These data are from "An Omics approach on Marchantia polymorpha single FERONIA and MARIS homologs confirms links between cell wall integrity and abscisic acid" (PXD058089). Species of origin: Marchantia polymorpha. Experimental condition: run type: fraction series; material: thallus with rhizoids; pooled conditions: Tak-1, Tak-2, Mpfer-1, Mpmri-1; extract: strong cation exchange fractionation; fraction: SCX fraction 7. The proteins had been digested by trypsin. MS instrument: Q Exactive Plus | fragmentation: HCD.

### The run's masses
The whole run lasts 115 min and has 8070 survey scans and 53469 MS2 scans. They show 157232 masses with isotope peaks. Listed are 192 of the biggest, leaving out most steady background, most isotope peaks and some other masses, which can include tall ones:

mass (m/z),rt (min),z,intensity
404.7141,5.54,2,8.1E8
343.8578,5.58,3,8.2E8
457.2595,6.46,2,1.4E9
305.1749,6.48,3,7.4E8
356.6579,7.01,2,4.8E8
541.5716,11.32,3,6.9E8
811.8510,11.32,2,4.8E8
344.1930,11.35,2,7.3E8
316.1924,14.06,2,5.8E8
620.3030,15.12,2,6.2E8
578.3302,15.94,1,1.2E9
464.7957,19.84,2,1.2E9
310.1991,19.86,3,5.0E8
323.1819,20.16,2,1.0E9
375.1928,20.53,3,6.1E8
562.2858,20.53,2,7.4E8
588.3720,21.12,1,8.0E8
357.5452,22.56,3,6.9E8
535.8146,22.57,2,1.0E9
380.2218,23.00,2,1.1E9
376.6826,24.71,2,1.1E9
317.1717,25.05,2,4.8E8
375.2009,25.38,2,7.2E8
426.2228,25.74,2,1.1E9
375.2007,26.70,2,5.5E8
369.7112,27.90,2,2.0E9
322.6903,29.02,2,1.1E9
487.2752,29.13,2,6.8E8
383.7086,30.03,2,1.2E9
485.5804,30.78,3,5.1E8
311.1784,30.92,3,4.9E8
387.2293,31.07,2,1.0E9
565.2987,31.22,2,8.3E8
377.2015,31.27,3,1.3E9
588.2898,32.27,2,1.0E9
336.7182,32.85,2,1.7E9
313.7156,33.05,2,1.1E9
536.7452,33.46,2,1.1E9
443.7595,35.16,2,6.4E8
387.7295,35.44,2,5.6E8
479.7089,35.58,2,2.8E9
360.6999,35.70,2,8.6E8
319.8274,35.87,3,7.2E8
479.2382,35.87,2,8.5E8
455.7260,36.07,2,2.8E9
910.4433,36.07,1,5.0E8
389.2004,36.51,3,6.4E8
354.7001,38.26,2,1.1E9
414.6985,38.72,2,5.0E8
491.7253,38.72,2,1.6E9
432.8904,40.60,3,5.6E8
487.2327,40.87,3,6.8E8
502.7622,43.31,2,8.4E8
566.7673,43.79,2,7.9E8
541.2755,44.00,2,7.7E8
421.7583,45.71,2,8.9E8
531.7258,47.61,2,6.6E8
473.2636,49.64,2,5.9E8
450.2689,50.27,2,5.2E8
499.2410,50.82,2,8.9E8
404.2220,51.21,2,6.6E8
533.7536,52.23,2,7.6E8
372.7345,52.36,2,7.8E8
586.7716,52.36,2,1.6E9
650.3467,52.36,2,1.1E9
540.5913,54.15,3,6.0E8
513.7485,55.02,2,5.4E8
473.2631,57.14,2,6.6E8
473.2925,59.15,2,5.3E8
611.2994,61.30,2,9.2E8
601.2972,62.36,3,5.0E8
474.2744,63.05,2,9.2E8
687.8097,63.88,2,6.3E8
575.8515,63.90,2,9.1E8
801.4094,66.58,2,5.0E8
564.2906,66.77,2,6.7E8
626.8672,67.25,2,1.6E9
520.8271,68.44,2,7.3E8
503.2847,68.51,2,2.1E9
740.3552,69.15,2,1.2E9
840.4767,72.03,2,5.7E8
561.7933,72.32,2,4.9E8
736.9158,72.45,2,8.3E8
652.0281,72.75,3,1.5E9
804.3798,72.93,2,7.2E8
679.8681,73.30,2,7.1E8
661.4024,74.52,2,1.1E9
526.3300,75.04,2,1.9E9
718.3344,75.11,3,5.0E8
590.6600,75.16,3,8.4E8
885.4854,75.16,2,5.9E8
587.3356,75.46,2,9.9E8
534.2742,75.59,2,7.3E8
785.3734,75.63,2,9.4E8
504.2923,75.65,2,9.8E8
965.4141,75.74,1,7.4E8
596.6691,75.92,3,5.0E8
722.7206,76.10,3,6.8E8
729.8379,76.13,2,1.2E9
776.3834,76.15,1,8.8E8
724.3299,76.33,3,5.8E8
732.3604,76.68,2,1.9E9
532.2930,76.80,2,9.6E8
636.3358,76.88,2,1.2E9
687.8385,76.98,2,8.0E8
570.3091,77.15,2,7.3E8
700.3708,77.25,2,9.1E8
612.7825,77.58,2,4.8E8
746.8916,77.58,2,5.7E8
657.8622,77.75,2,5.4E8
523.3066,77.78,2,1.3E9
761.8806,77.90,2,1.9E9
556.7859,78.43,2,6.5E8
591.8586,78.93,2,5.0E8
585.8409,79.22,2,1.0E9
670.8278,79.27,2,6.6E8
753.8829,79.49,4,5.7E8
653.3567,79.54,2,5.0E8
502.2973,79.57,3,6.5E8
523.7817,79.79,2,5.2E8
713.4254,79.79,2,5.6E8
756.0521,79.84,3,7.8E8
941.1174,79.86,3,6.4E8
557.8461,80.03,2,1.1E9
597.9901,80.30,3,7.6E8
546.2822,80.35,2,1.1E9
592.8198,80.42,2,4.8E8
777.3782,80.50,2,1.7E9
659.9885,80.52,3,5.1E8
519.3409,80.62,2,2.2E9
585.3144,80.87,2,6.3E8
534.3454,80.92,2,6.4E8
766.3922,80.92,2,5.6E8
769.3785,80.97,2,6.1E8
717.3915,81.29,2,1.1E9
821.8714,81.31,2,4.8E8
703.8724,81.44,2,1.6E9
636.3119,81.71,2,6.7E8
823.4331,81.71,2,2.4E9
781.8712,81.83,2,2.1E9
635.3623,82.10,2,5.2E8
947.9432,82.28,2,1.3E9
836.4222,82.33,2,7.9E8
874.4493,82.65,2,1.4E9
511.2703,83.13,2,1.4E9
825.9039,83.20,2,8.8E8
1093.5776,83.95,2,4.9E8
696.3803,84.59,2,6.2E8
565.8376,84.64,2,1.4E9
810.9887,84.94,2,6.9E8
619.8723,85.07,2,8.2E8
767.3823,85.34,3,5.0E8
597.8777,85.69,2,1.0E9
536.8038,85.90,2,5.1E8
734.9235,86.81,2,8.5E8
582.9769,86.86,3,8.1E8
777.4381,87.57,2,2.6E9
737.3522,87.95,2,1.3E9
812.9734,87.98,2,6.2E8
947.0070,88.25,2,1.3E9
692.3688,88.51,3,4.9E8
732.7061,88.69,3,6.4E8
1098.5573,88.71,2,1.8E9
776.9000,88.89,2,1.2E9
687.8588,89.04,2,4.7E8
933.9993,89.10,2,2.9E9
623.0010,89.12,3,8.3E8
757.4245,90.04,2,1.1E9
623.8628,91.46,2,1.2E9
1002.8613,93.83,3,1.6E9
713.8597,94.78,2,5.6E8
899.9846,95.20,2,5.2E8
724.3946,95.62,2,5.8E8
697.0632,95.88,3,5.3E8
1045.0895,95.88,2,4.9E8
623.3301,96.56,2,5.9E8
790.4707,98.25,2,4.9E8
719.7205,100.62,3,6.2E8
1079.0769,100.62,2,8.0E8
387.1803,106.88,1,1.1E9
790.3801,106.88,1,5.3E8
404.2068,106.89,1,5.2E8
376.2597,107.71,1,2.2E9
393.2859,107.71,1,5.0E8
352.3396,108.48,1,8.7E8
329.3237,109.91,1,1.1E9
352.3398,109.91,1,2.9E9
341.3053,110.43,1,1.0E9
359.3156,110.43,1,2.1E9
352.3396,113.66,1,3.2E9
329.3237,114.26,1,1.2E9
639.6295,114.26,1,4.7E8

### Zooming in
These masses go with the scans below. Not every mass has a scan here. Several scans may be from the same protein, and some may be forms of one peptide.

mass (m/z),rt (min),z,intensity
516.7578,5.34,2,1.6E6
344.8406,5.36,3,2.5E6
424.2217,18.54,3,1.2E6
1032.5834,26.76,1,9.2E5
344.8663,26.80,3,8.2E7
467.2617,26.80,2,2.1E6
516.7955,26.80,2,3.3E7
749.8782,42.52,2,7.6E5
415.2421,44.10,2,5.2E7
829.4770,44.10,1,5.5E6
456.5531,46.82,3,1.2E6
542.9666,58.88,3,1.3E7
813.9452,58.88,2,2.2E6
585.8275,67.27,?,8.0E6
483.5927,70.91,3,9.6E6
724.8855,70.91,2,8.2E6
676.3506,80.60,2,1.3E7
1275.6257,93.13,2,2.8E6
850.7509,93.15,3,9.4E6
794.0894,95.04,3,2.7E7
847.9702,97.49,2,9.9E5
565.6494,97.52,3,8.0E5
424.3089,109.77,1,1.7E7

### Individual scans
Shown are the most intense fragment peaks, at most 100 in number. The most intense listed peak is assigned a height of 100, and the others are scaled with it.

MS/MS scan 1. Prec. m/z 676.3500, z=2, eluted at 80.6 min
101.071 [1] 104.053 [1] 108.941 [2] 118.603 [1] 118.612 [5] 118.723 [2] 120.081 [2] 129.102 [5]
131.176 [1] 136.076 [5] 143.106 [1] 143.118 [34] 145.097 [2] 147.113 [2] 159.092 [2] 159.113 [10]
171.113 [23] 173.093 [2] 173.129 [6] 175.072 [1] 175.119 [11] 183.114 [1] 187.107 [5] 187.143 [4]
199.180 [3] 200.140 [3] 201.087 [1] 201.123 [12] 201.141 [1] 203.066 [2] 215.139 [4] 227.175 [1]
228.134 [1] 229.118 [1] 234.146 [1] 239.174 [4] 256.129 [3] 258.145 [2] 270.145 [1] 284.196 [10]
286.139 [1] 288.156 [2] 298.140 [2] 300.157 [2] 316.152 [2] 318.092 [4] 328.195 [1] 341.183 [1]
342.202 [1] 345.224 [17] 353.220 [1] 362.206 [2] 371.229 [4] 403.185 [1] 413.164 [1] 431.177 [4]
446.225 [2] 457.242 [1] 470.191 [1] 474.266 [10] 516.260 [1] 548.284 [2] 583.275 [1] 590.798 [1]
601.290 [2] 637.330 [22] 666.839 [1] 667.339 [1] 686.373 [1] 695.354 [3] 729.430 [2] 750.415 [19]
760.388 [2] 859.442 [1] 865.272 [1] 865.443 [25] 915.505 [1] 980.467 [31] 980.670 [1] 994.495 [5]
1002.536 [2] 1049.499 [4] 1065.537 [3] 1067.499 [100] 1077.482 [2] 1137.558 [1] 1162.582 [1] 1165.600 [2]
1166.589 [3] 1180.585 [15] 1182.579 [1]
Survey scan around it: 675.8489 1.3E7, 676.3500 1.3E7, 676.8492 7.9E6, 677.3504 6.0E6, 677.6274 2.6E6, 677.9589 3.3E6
Top hit: GLISDDLYEGIR selected as M+1 (fairly high, 90%)
Peak identities: 136.076 immonium Y; 143.118 a2+; 171.113 b2+; 173.129 int(IS-CO); 175.072 int(SD-CO); 175.119 y1+; 183.114 int(IS-H2O); 199.180 int(LI-CO); 201.123 int(IS); 203.066 int(SD); 227.175 int(LI); 229.118 int(DL); 284.196 b3+; 298.140 int(ISD-H2O); 300.157 int(EGI); 316.152 int(ISD); 318.092 int(SDD); 328.195 y3-NH3+; 345.224 y3+; 353.220 b4-H2O+; 371.229 b4+; 431.177 int(ISDD); 457.242 y4-NH3+; 474.266 y4+; 583.275 b6-H2O+; 590.798 y10++; 637.330 y5+; 666.839 precursor-H2O++; 667.339 precursor-NH3++; 750.415 y6+; 865.443 y7+; 980.467 y8+; 1049.499 y9-H2O+; 1067.499 y9+; 1162.582 y10-H2O+; 1180.585 y10+
Probably mixed in: SVTAEGLFWGASK (2+, m/z 676.85): 147.113 y1+; 187.107 b2+; 234.146 y2+; 288.156 b3+; 362.206 y4+; 548.284 y5+; 695.354 y6+; 994.495 y9+; 1065.537 y10+; 1166.589 y11+

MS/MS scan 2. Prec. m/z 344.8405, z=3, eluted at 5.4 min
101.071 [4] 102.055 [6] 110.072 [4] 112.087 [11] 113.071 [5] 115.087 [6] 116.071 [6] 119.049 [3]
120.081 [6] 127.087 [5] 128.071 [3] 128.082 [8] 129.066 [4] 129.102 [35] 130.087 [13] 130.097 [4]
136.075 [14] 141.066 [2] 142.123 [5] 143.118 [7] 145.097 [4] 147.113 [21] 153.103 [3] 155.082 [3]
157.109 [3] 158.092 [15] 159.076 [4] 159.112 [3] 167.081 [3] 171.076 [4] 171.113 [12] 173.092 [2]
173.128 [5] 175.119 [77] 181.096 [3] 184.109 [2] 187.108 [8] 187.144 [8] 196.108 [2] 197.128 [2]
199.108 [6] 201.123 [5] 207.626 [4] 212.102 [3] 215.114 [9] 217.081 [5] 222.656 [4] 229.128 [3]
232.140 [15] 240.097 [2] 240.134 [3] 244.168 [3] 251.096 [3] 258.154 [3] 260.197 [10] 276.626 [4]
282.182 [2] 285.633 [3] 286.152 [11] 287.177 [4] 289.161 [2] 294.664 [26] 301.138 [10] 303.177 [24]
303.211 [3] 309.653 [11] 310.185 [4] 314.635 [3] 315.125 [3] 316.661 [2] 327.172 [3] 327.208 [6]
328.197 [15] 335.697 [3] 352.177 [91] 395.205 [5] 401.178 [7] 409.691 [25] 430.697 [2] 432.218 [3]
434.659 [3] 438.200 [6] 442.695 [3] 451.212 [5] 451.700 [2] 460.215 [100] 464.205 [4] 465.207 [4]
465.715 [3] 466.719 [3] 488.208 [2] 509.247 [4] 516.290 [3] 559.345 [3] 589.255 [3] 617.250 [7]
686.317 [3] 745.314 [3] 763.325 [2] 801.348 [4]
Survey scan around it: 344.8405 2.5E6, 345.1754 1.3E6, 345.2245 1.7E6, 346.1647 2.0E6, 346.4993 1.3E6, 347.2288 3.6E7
Top hit: ITDDREQR (high, 99%)
Peak identities: 101.071 immonium Q; 102.055 immonium E; 112.087 immonium R-NH3; 157.109 y1-H2O+; 158.092 y1-NH3+; 175.119 y1+; 187.144 a2+; 197.128 b2-H2O+; 217.081 int(TD); 286.152 y2-NH3+; 294.664 y4++; 303.177 y2+; 352.177 y5++; 401.178 y6-NH3++; 409.691 y6++; 432.218 y3+; 451.212 y7-H2O++; 451.700 y7-NH3++; 460.215 y7++; 488.208 int(TDDR); 686.317 y5-NH3+; 801.348 y6-NH3+

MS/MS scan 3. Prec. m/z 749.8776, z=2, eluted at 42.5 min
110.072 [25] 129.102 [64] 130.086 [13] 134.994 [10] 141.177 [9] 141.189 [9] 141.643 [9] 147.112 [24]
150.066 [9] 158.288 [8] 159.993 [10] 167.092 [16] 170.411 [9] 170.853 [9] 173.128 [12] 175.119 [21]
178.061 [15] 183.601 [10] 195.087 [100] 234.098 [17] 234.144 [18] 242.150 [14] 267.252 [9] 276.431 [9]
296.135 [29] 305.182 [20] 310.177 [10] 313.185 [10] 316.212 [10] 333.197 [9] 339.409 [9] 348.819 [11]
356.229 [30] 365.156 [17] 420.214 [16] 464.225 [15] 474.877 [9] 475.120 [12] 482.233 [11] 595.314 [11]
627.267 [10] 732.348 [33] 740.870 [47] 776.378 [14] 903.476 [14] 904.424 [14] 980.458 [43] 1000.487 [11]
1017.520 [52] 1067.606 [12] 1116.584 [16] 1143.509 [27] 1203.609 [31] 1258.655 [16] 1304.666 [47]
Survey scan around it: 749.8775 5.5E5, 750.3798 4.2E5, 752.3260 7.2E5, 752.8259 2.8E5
Top hit: GHTSVLQDQLDASK (high, 99%)
Peak identities: 110.072 immonium H; 129.102 y1-H2O+; 130.086 y1-NH3+; 147.112 y1+; 167.092 a2+; 195.087 b2+; 234.144 y2+; 242.150 int(LQ); 296.135 b3+; 305.182 y3+; 365.156 b4-H2O+; 420.214 y4+; 464.225 b5-H2O+; 482.233 b5+; 595.314 b6+; 740.870 precursor-H2O++; 776.378 y7+; 904.424 y8+; 1000.487 y9-NH3+; 1017.520 y9+; 1116.584 y10+; 1203.609 y11+; 1304.666 y12+

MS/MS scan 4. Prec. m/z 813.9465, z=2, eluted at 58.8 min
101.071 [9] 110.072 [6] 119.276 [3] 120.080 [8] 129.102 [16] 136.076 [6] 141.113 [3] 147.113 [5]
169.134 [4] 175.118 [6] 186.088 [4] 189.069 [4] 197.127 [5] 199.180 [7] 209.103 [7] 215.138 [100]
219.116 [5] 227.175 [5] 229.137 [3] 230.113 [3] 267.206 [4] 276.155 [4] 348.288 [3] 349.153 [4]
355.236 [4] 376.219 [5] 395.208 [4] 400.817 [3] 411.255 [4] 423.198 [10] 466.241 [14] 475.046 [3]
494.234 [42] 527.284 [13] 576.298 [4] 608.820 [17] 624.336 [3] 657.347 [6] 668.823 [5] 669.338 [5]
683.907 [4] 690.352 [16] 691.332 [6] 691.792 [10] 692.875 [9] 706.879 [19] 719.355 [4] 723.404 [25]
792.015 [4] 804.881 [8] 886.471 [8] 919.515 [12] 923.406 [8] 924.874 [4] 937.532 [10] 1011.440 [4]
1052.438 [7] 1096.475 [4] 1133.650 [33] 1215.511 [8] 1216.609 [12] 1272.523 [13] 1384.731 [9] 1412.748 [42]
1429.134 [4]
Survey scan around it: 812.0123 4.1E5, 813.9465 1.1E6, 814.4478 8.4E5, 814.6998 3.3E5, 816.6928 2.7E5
Top hit: VGEHAPVPVKSDPVPV (fairly high, 90%)
Peak identities: 110.072 immonium H; 129.102 a2+; 197.127 y2-H2O+; 209.103 int(HA); 215.138 y2+; 411.255 y4+; 423.198 b4+; 466.241 a5+; 494.234 b5+; 527.284 int(PVKSD); 608.820 b12++; 624.336 int(PVKSDP); 657.347 b13++; 690.352 b7+; 706.879 b14++; 723.404 y7-H2O+; 886.471 b9+; 919.515 y9-H2O+; 937.532 y9+; 1133.650 y11+; 1216.609 b12+; 1412.748 b14+

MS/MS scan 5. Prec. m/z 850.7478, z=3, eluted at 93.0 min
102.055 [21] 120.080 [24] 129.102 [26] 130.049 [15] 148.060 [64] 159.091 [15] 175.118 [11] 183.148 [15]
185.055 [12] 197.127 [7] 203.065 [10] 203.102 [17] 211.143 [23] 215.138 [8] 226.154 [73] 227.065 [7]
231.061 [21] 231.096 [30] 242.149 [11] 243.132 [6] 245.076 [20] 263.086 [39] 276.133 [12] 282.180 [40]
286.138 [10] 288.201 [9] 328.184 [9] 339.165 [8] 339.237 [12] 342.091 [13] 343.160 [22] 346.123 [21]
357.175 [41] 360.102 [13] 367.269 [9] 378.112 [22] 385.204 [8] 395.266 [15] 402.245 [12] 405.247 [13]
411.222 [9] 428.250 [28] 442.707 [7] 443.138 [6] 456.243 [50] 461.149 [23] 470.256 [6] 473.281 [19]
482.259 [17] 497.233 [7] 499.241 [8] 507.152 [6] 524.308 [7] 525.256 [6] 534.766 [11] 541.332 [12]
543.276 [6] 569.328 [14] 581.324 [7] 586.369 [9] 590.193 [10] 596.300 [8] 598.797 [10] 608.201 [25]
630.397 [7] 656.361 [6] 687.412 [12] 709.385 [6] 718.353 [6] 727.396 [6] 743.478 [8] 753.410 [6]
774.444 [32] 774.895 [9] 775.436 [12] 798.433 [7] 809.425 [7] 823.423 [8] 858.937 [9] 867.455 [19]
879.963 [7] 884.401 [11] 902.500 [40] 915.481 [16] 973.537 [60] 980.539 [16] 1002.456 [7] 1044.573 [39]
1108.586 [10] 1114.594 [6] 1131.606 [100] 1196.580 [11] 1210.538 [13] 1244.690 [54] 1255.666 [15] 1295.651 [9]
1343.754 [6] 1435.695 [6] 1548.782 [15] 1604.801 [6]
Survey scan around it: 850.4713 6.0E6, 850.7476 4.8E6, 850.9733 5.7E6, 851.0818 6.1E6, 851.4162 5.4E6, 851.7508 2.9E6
Top hit: LPKPPPIWGFDNGEPLAITEDDE (high, 99%)
Peak identities: 102.055 immonium E; 120.080 immonium F; 130.049 y1-H2O+; 148.060 y1+; 159.091 immonium W; 183.148 a2+; 211.143 b2+; 245.076 y2-H2O+; 263.086 y2+; 282.180 int(PLA); 339.237 b3+; 346.123 int(TED); 360.102 y3-H2O+; 378.112 y3+; 395.266 int(PLAI); 405.247 int(PPPI); 411.222 int(EPLA); 461.149 int(TEDD); 507.152 y4+; 590.193 y5-H2O+; 608.201 y5+; 630.397 b6+; 743.478 b7+; 774.895 b14++; 823.423 b15++; 879.963 b16++; 915.481 b17++; 1002.456 y9+; 1548.782 b14+

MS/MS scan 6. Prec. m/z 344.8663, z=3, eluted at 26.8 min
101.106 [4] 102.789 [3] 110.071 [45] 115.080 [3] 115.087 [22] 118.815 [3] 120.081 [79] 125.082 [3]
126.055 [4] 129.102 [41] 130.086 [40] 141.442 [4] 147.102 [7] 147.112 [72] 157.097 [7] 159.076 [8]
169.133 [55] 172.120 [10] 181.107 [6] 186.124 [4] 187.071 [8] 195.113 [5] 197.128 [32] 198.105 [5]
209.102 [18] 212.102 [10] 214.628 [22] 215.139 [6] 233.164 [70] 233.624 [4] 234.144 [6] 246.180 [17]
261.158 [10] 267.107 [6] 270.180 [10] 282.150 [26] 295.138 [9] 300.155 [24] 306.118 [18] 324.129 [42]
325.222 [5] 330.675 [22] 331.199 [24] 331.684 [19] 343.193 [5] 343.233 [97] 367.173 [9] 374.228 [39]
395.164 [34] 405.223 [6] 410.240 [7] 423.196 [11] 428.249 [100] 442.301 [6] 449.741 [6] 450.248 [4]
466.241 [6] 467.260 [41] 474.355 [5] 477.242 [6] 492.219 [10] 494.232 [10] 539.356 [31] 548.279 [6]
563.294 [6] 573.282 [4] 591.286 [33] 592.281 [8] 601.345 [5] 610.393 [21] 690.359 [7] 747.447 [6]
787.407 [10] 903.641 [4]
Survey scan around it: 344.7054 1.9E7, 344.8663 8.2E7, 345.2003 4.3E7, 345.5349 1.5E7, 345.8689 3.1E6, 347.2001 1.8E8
Compared with scan 4, the neutral mass is about 594.30 Da lighter. The peaks in common include that scan's b4+, b5+ and b7+. Moved by the same mass: that scan's y9+ to 343.233 (y3+ here), y11+ to 539.356 (y5+ here).
Top hit: VGEHAPVPVK (high, 99%)
Peak identities: 101.106 immonium K; 110.071 immonium H; 115.080 y2-NH3++; 129.102 a2+; 130.086 y1-NH3+; 147.112 y1+; 157.097 b2+; 159.076 int(GE-CO); 169.133 int(PV-CO); 172.120 y3++; 181.107 int(HA-CO); 187.071 int(GE); 197.128 int(PV); 209.102 int(HA); 212.102 b4++; 246.180 y2+; 267.107 int(EH); 270.180 y5++; 306.118 int(GEH-H2O); 324.129 int(GEH); 325.222 y3-H2O+; 343.233 y3+; 374.228 y7++; 395.164 int(GEHA); 405.223 int(HAPV); 423.196 b4+; 442.301 y4+; 466.241 a5+; 467.260 y9++; 494.232 b5+; 539.356 y5+; 563.294 a6+; 573.282 b6-H2O+; 591.286 b6+; 610.393 y6+; 690.359 b7+; 747.447 y7+; 787.407 b8+

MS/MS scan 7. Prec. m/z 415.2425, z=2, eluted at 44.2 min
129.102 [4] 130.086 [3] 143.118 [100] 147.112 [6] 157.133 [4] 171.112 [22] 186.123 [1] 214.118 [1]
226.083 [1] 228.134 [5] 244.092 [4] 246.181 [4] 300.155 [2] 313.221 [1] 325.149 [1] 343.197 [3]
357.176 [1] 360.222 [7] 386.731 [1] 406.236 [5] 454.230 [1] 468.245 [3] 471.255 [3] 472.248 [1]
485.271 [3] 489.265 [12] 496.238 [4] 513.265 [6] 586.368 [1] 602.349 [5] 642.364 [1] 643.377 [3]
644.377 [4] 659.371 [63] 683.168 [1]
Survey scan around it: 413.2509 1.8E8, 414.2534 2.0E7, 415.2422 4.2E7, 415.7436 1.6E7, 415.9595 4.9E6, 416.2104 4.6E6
Top hit: GLGLENVK (high, 98%)
Peak identities: 129.102 y1-H2O+; 130.086 y1-NH3+; 143.118 a2+; 147.112 y1+; 171.112 b2+; 186.123 int(NV-CO); 214.118 int(NV); 226.083 int(EN-H2O); 228.134 b3+; 244.092 int(EN); 246.181 y2+; 300.155 int(GLE); 343.197 y3-NH3+; 357.176 int(LEN); 360.222 y3+; 386.731 y7++; 406.236 precursor-H2O++; 471.255 y4-H2O+; 489.265 y4+; 602.349 y5+; 659.371 y6+

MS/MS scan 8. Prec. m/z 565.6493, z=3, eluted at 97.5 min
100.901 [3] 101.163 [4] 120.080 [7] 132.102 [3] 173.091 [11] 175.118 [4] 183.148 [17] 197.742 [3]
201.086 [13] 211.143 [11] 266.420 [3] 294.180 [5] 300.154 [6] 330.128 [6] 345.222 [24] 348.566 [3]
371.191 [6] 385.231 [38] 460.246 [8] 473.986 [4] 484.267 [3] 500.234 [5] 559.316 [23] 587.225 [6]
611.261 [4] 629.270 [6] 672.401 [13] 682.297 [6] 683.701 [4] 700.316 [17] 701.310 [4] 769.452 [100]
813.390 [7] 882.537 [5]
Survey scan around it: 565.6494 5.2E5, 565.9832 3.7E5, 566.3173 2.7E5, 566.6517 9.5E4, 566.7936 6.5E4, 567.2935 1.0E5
Top hit: AEEALDALLPLVDGIR (high, 99%)
Peak identities: 173.091 a2+; 175.118 y1+; 183.148 int(LP-CO); 201.086 b2+; 211.143 int(LP); 300.154 int(ALD); 330.128 b3+; 345.222 y3+; 371.191 int(ALDA); 385.231 y7++; 460.246 y4+; 559.316 y5+; 611.261 b6-H2O+; 629.270 b6+; 672.401 y6+; 682.297 b7-H2O+; 700.316 b7+; 769.452 y7+; 813.390 b8+; 882.537 y8+

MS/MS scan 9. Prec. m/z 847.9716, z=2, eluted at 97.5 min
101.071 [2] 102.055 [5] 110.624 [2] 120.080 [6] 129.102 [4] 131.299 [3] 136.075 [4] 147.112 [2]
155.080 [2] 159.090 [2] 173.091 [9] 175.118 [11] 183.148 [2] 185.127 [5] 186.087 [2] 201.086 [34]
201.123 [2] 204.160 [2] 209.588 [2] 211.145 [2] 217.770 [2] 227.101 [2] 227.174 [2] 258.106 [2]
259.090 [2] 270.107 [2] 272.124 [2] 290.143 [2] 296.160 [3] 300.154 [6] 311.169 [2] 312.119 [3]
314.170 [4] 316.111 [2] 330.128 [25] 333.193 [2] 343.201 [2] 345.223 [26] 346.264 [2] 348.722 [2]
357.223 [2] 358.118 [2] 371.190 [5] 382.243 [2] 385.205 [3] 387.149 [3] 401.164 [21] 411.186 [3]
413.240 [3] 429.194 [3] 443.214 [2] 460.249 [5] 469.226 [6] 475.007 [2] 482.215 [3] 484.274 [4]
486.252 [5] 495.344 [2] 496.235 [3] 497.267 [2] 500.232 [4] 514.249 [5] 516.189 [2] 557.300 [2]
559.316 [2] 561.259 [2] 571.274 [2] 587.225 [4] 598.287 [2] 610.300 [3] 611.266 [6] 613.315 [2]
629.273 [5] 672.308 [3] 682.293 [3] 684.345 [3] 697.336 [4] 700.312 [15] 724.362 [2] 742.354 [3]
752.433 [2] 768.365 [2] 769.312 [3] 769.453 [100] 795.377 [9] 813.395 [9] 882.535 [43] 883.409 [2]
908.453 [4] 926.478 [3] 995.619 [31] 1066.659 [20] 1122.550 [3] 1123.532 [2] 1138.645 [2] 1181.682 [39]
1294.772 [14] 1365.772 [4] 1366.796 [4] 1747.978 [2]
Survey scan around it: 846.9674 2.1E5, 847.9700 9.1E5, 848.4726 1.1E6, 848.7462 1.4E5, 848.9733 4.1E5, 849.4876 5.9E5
The same neutral mass as scan 8, at another charge and at about the same time. Recurring here: that scan's b7+, b8+, y1+, y3+, y4+, y5+, y7+ and y8+.
Top hit: AEEALDALLPLVDGIR (high, 99%)
Peak identities: 102.055 immonium E; 173.091 a2+; 175.118 y1+; 183.148 int(LP-CO); 185.127 int(AL); 201.086 b2+; 211.145 int(LP); 227.174 int(LL); 259.090 int(EE); 272.124 int(VDG); 296.160 int(EAL-H2O); 300.154 int(ALD); 312.119 b3-H2O+; 314.170 int(EAL); 330.128 b3+; 345.223 y3+; 371.190 int(ALDA); 385.205 int(LVDG); 401.164 b4+; 413.240 int(LDAL); 429.194 int(EALD); 443.214 int(EEAL); 460.249 y4+; 486.252 a5+; 496.235 b5-H2O+; 514.249 b5+; 559.316 y5+; 611.266 b6-H2O+; 629.273 b6+; 700.312 b7+; 752.433 y7-NH3+; 769.453 y7+; 795.377 b8-H2O+; 813.395 b8+; 882.535 y8+; 926.478 b9+; 995.619 y9+; 1066.659 y10+; 1181.682 y11+; 1294.772 y12+

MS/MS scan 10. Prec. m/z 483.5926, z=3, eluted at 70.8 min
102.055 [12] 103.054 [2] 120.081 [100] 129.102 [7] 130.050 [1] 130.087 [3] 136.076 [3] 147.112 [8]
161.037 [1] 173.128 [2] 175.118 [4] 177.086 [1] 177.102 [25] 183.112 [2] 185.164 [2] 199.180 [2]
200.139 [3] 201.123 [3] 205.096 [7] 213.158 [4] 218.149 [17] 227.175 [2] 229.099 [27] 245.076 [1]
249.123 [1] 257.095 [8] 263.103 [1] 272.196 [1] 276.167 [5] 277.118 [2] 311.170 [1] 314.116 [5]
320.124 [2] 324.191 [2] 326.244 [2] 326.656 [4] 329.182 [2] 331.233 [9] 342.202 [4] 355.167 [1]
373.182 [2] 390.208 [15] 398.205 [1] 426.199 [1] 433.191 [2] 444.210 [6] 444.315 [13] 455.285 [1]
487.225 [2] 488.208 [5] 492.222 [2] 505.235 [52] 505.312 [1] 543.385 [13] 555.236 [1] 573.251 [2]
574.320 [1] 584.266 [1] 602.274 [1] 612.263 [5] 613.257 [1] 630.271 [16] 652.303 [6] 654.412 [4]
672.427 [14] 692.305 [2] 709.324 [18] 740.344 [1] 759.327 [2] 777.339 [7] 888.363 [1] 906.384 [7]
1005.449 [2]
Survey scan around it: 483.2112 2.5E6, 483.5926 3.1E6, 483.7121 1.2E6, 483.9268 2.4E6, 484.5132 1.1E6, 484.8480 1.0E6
Top hit: KAEDEGFEVLIAK (high, 99%)
Peak identities: 102.055 immonium E; 120.081 immonium F; 129.102 y1-H2O+; 130.087 y1-NH3+; 147.112 y1+; 177.102 int(GF-CO); 183.112 b2-NH3+; 185.164 int(VL-CO); 199.180 int(LI-CO); 200.139 b2+; 201.123 y2-NH3+; 205.096 int(GF); 213.158 int(VL); 218.149 y2+; 227.175 int(LI); 245.076 int(ED); 249.123 int(FE-CO); 272.196 y5++; 277.118 int(FE); 311.170 b3-H2O+; 324.191 int(EVL-H2O); 326.244 int(VLI); 329.182 b3+; 331.233 y3+; 342.202 int(EVL); 426.199 b4-H2O+; 444.210 b4+; 444.315 y4+; 455.285 int(EVLI); 543.385 y5+; 555.236 b5-H2O+; 573.251 b5+; 602.274 a6+; 612.263 b6-H2O+; 630.271 b6+; 654.412 y6-H2O+; 672.427 y6+; 759.327 b7-H2O+; 777.339 b7+; 888.363 b8-H2O+; 906.384 b8+; 1005.449 b9+

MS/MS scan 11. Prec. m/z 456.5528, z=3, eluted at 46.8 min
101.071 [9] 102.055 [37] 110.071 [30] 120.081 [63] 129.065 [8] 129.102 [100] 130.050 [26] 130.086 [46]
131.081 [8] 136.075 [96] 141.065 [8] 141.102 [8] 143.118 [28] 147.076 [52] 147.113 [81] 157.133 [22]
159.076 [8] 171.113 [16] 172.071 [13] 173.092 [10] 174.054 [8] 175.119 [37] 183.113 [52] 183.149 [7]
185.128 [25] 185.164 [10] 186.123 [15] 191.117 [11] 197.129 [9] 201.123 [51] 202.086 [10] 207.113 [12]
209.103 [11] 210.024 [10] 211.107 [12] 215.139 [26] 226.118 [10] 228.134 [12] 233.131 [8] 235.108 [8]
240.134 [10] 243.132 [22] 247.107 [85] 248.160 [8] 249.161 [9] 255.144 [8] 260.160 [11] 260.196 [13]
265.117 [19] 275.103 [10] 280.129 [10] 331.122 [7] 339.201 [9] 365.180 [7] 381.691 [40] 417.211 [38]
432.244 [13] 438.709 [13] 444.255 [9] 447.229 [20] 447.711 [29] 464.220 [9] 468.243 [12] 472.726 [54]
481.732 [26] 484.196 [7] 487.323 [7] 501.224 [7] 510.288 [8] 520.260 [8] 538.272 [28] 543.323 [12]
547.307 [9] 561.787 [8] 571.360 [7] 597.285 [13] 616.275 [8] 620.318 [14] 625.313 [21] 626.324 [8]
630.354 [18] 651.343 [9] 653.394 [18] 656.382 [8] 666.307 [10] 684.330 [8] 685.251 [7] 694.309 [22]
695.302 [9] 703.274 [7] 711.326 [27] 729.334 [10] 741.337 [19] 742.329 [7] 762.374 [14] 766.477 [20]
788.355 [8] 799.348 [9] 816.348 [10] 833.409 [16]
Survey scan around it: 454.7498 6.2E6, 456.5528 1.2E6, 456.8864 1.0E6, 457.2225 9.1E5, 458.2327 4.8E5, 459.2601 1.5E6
Top hit: EYLEAHDSYIK (high, 99%)
Peak identities: 102.055 a1+; 110.071 immonium H; 129.102 y1-H2O+; 130.086 y1-NH3+; 136.075 immonium Y; 147.113 y1+; 260.196 y2+; 265.117 a2+; 275.103 b2-H2O+; 381.691 y6++; 417.211 y7++; 472.726 y8-H2O++; 481.732 y8++; 510.288 y4+; 538.272 y9++; 625.313 y5+; 762.374 y6+; 833.409 y7+

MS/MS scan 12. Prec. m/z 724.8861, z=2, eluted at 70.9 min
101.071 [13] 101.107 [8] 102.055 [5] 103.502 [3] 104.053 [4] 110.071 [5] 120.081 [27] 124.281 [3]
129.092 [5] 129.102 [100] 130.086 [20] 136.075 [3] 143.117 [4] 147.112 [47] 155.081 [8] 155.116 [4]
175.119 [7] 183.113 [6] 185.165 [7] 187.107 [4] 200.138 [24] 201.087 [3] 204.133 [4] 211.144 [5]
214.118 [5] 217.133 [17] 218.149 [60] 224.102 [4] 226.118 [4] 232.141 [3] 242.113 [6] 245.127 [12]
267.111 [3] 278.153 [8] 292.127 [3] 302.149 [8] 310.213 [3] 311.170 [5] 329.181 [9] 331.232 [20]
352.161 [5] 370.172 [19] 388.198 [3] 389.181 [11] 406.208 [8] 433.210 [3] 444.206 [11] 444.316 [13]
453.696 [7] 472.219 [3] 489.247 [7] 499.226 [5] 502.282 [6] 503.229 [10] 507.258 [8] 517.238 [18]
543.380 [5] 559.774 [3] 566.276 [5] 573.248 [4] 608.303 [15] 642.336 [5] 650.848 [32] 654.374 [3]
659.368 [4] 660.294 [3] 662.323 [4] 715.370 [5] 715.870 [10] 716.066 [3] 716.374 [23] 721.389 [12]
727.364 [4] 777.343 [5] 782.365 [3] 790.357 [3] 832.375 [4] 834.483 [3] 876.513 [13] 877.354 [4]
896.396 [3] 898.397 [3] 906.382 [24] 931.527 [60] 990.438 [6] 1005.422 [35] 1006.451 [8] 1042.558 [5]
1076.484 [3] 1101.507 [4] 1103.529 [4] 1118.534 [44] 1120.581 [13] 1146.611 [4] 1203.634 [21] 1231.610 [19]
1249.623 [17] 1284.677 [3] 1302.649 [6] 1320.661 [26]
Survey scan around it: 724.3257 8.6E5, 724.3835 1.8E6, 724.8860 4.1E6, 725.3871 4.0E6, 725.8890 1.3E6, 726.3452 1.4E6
Same neutral mass as scan 10, in a different charge state and at about the same time. The peaks in common include that scan's b5+, b7+, b8+, y1+, y2+, y3+, y4+ and y5+.
Top hit: KAEDEGFEVLIAK (high, 99%)
Peak identities: 101.107 a1+; 102.055 immonium E; 120.081 immonium F; 129.102 y1-H2O+; 130.086 y1-NH3+; 147.112 y1+; 183.113 b2-NH3+; 200.138 b2+; 201.087 int(AE); 218.149 y2+; 311.170 b3-H2O+; 329.181 b3+; 331.232 y3+; 444.206 b4+; 444.316 y4+; 453.696 b8++; 503.229 b9++; 543.380 y5+; 559.774 b10++; 573.248 b5+; 715.870 precursor-H2O++; 716.374 precursor-NH3++; 777.343 b7+; 876.513 y8+; 906.382 b8+; 1101.507 b10-NH3+; 1118.534 b10+; 1120.581 y10+; 1231.610 b11+; 1249.623 y11+; 1302.649 b12+; 1320.661 y12+

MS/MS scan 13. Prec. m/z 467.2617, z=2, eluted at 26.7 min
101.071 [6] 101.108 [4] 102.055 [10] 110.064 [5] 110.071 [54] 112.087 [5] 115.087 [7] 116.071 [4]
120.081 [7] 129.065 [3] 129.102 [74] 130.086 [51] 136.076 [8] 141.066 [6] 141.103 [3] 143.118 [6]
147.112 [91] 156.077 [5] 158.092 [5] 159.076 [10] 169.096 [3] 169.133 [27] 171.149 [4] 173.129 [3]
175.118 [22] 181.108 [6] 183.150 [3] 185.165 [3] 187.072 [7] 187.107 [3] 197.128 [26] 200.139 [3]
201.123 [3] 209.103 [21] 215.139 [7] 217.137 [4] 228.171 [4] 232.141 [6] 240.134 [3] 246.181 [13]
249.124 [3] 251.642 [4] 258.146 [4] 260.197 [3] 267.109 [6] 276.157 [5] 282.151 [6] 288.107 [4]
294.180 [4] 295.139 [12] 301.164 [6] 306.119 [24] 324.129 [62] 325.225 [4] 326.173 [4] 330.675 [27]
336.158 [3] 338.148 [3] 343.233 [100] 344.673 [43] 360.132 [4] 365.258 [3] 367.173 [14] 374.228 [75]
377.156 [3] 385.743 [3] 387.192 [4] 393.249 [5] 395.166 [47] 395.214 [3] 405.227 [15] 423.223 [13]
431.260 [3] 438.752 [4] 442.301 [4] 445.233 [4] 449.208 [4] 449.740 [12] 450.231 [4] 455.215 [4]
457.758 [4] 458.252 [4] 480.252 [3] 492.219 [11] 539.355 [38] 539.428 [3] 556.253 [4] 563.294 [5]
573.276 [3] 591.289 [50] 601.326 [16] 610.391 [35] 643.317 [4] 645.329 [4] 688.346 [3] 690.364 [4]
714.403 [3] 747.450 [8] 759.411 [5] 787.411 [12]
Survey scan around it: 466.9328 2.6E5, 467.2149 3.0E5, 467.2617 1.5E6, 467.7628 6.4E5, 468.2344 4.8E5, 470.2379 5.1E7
Against scan 6, this peptide measures about 99.07 Da lighter. The two peak together, so the shorter may have broken off the longer in the ion source. Recurring here: that scan's y1+, y2+, y3+, y4+, y5+, y6+, y7+ and y7++. Shifted by that mass: that scan's b4+ to 324.129 (b3+ here), b5+ to 395.166 (b4+ here), b6+ to 492.219 (b5+ here), b7+ to 591.289 (b6+ here), b8+ to 688.346 (b7+ here).
Top hit: GEHAPVPVK (high, 99%)
Peak identities: 101.108 immonium K; 102.055 immonium E; 110.071 immonium H; 129.102 y1-H2O+; 130.086 y1-NH3+; 141.103 int(AP-CO); 147.112 y1+; 159.076 a2+; 169.096 int(AP); 169.133 int(PV-CO); 181.108 int(HA-CO); 187.072 b2+; 197.128 int(PV); 209.103 int(HA); 228.171 y2-H2O+; 246.181 y2+; 267.109 int(EH); 294.180 int(PVP); 306.119 b3-H2O+; 324.129 b3+; 325.225 y3-H2O+; 338.148 int(EHA); 343.233 y3+; 344.673 b7++; 367.173 a4+; 374.228 y7++; 377.156 b4-H2O+; 393.249 int(PVPV); 395.166 b4+; 405.227 int(HAPV); 438.752 y8++; 442.301 y4+; 458.252 precursor-H2O++; 492.219 b5+; 539.355 y5+; 563.294 a6+; 573.276 b6-H2O+; 591.289 b6+; 610.391 y6+; 688.346 b7+; 747.450 y7+; 759.411 a8+; 787.411 b8+

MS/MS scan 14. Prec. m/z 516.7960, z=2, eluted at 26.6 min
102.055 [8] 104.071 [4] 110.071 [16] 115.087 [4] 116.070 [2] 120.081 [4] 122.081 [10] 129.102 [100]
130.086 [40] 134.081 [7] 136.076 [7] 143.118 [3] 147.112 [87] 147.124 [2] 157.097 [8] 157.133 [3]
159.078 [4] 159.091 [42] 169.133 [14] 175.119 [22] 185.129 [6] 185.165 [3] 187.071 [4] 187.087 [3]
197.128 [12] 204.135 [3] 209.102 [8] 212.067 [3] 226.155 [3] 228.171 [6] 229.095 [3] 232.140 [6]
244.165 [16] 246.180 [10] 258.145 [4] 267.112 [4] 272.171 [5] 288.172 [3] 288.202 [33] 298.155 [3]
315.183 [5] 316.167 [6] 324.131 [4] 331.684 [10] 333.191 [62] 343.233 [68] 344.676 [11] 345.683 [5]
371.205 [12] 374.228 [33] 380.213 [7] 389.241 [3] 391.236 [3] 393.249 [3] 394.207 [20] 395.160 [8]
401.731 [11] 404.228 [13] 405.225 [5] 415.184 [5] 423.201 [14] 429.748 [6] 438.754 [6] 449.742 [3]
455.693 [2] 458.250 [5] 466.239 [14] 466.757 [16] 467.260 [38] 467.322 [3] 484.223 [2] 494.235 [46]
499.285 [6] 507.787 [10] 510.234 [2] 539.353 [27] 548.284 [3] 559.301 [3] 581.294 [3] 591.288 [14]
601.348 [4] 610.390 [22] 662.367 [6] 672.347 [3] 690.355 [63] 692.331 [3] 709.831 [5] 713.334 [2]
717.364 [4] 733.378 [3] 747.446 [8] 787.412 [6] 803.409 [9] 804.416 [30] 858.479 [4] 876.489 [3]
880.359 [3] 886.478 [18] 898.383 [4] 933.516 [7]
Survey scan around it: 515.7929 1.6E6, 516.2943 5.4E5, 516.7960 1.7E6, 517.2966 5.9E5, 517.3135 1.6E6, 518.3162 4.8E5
Same neutral mass as scan 6, at another charge and at about the same time. Recurring here: that scan's y1+, y2+, y3+, y5+, y6+, y7+, y7++ and y9++.
Top hit: VGEHAPVPVK (high, 99%)
Peak identities: 102.055 immonium E; 110.071 immonium H; 129.102 a2+; 130.086 y1-NH3+; 147.112 y1+; 157.097 b2+; 159.078 int(GE-CO); 169.133 int(PV-CO); 187.071 int(GE); 197.128 int(PV); 209.102 int(HA); 228.171 y2-H2O+; 246.180 y2+; 258.145 a3+; 324.131 int(GEH); 343.233 y3+; 345.683 b7++; 374.228 y7++; 393.249 int(PVPV); 394.207 b8++; 405.225 int(HAPV); 423.201 b4+; 429.748 y8-H2O++; 438.754 y8++; 458.250 y9-H2O++; 466.239 a5+; 467.260 y9++; 494.235 b5+; 507.787 precursor-H2O++; 539.353 y5+; 591.288 b6+; 610.390 y6+; 672.347 b7-H2O+; 690.355 b7+; 747.446 y7+; 787.412 b8+; 858.479 y8-H2O+; 876.489 y8+; 886.478 b9+; 933.516 y9+

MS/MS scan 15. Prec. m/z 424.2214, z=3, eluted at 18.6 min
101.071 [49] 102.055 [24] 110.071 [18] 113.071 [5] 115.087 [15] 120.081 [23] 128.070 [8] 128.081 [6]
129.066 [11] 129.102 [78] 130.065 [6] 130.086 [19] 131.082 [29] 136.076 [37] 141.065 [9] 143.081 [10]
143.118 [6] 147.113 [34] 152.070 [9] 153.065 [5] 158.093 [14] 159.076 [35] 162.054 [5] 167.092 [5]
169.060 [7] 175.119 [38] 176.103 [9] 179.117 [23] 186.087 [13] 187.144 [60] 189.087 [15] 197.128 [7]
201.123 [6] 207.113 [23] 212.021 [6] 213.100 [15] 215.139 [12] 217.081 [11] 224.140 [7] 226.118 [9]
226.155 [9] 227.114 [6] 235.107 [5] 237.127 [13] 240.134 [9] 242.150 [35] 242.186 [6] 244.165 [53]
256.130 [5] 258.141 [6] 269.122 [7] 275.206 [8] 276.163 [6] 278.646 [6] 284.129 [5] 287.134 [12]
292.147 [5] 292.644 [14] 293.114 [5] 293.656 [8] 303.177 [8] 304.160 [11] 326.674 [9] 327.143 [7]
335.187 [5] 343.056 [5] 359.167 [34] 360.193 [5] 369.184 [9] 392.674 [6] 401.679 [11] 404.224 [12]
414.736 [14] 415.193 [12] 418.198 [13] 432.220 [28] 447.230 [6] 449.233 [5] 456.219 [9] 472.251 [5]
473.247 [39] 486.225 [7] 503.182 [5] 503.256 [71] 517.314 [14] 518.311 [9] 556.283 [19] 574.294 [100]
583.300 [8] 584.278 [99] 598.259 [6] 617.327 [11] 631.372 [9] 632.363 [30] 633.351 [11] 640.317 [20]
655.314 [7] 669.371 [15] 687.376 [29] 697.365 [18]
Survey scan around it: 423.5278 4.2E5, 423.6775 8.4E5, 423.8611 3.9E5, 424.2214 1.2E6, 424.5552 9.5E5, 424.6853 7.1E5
Top hit: SRDPQIAAQER (high, 99%)
Peak identities: 101.071 immonium Q; 102.055 immonium E; 158.093 y1-NH3+; 175.119 y1+; 227.114 b2-NH3+; 278.646 y5-H2O++; 284.129 b5-NH3++; 287.134 y2-NH3+; 292.644 b5++; 304.160 y2+; 335.187 y6-H2O++; 359.167 b3+; 415.193 y3-NH3+; 432.220 y3+; 456.219 b4+; 486.225 y4-NH3+; 503.256 y4+; 556.283 y5-H2O+; 574.294 y5+; 583.300 y10-H2O++; 584.278 b5+; 669.371 y6-H2O+; 687.376 y6+; 697.365 b6+

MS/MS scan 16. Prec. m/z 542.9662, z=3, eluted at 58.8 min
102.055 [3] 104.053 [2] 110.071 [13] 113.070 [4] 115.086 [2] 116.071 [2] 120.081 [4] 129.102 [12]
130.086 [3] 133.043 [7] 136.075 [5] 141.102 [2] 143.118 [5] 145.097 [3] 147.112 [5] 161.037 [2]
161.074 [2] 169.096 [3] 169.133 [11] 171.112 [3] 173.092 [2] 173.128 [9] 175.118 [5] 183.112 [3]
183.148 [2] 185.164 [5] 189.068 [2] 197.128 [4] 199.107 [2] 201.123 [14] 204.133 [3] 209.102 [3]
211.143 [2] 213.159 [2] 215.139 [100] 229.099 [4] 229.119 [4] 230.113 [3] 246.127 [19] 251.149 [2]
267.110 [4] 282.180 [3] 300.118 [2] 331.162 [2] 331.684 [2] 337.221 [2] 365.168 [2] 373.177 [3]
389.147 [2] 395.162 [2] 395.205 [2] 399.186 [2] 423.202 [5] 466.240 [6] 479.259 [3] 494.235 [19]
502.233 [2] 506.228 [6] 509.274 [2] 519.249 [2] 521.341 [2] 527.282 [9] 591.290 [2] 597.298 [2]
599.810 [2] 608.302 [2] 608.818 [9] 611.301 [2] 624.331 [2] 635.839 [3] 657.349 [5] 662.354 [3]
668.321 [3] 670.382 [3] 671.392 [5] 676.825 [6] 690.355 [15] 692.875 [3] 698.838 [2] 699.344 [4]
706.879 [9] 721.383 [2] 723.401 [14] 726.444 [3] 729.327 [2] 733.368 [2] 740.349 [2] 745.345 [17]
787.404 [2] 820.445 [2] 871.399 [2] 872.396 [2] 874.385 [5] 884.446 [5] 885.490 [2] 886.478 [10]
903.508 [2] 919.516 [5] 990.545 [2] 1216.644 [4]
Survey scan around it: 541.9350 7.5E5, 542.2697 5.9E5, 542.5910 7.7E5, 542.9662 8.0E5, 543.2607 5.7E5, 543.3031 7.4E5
The same neutral mass as scan 4, at another charge and at about the same time. Shared peaks include scan 4's b4+, b5+, b7+, b9+, b12++, b13++, b14++ and y2+.
Top hit: VGEHAPVPVKSDPVPV (high, 99%)
Peak identities: 102.055 immonium E; 110.071 immonium H; 129.102 a2+; 141.102 int(AP-CO); 169.096 int(AP); 197.128 y2-H2O+; 209.102 int(HA); 215.139 y2+; 267.110 int(EH); 300.118 int(SDP); 331.162 int(KSD); 395.205 a4+; 399.186 int(SDPV); 423.202 b4+; 466.240 a5+; 494.235 b5+; 521.341 int(PVPVK); 527.282 int(PVKSD); 591.290 b6+; 599.810 b12-H2O++; 608.818 b12++; 624.331 int(PVKSDP); 657.349 b13++; 690.355 b7+; 706.879 b14++; 723.401 y7-H2O+; 787.404 b8+; 886.478 b9+; 919.516 y9-H2O+; 1216.644 b12+

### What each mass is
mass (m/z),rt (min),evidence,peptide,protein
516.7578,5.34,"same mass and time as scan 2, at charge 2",ITDDREQR,Kinesin-like protein (A0A176VQ26)
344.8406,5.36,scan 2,ITDDREQR,Kinesin-like protein (A0A176VQ26)
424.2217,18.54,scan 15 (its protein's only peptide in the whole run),SRDPQIAAQER,Uncharacterized protein (A0AAF6AZZ6) (rests on one peptide)
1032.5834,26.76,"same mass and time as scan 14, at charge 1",VGEHAPVPVK,Dihydrolipoyl dehydrogenase (A0A176VSI1)
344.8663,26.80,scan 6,VGEHAPVPVK,Dihydrolipoyl dehydrogenase (A0A176VSI1)
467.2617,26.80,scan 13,GEHAPVPVK,Dihydrolipoyl dehydrogenase (A0A176VSI1)
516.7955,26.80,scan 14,VGEHAPVPVK,Dihydrolipoyl dehydrogenase (A0A176VSI1)
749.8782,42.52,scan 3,GHTSVLQDQLDASK,Kinesin-like protein (A0A176VQ26)
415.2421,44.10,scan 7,GLGLENVK,Dihydrolipoyl dehydrogenase (A0A176VSI1)
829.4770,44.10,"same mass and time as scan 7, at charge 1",GLGLENVK,Dihydrolipoyl dehydrogenase (A0A176VSI1)
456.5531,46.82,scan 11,EYLEAHDSYIK,Patatin (A0AAF6ANF1)
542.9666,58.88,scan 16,VGEHAPVPVKSDPVPV,Dihydrolipoyl dehydrogenase (A0A176VSI1)
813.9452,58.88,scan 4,VGEHAPVPVKSDPVPV,Dihydrolipoyl dehydrogenase (A0A176VSI1)
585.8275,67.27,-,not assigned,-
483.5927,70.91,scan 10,KAEDEGFEVLIAK,Dihydrolipoyl dehydrogenase (A0A176VSI1)
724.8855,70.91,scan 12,KAEDEGFEVLIAK,Dihydrolipoyl dehydrogenase (A0A176VSI1)
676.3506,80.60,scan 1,GLISDDLYEGIR selected as M+1,-
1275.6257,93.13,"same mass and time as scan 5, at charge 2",LPKPPPIWGFDNGEPLAITEDDE,"50S ribosomal protein 6, chloroplastic (A0AAF6BC92)"
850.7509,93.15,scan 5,LPKPPPIWGFDNGEPLAITEDDE,"50S ribosomal protein 6, chloroplastic (A0AAF6BC92)"
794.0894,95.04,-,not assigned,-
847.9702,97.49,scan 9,AEEALDALLPLVDGIR,Patatin (A0AAF6ANF1)
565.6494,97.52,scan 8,AEEALDALLPLVDGIR,Patatin (A0AAF6ANF1)
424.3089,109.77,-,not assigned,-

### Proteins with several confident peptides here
- Scans 2 and 3: 2 peptides of Kinesin-like protein (AXG93_4697s1400, A0A176VQ26). These scans cover residues 303-316 and 343-350 of its 868 residues.
- Scans 4, 6, 7, 10, 12, 13, 14 and 16: 5 peptides of Dihydrolipoyl dehydrogenase (AXG93_369s1030, A0A176VSI1). These scans cover residues 374-381, 470-482 and 565-580 of its 580 residues.
- Scans 8, 9 and 11: 2 peptides of Patatin (Mp_1g09860, A0AAF6ANF1). These scans cover residues 862-877 and 909-919 of its 1369 residues.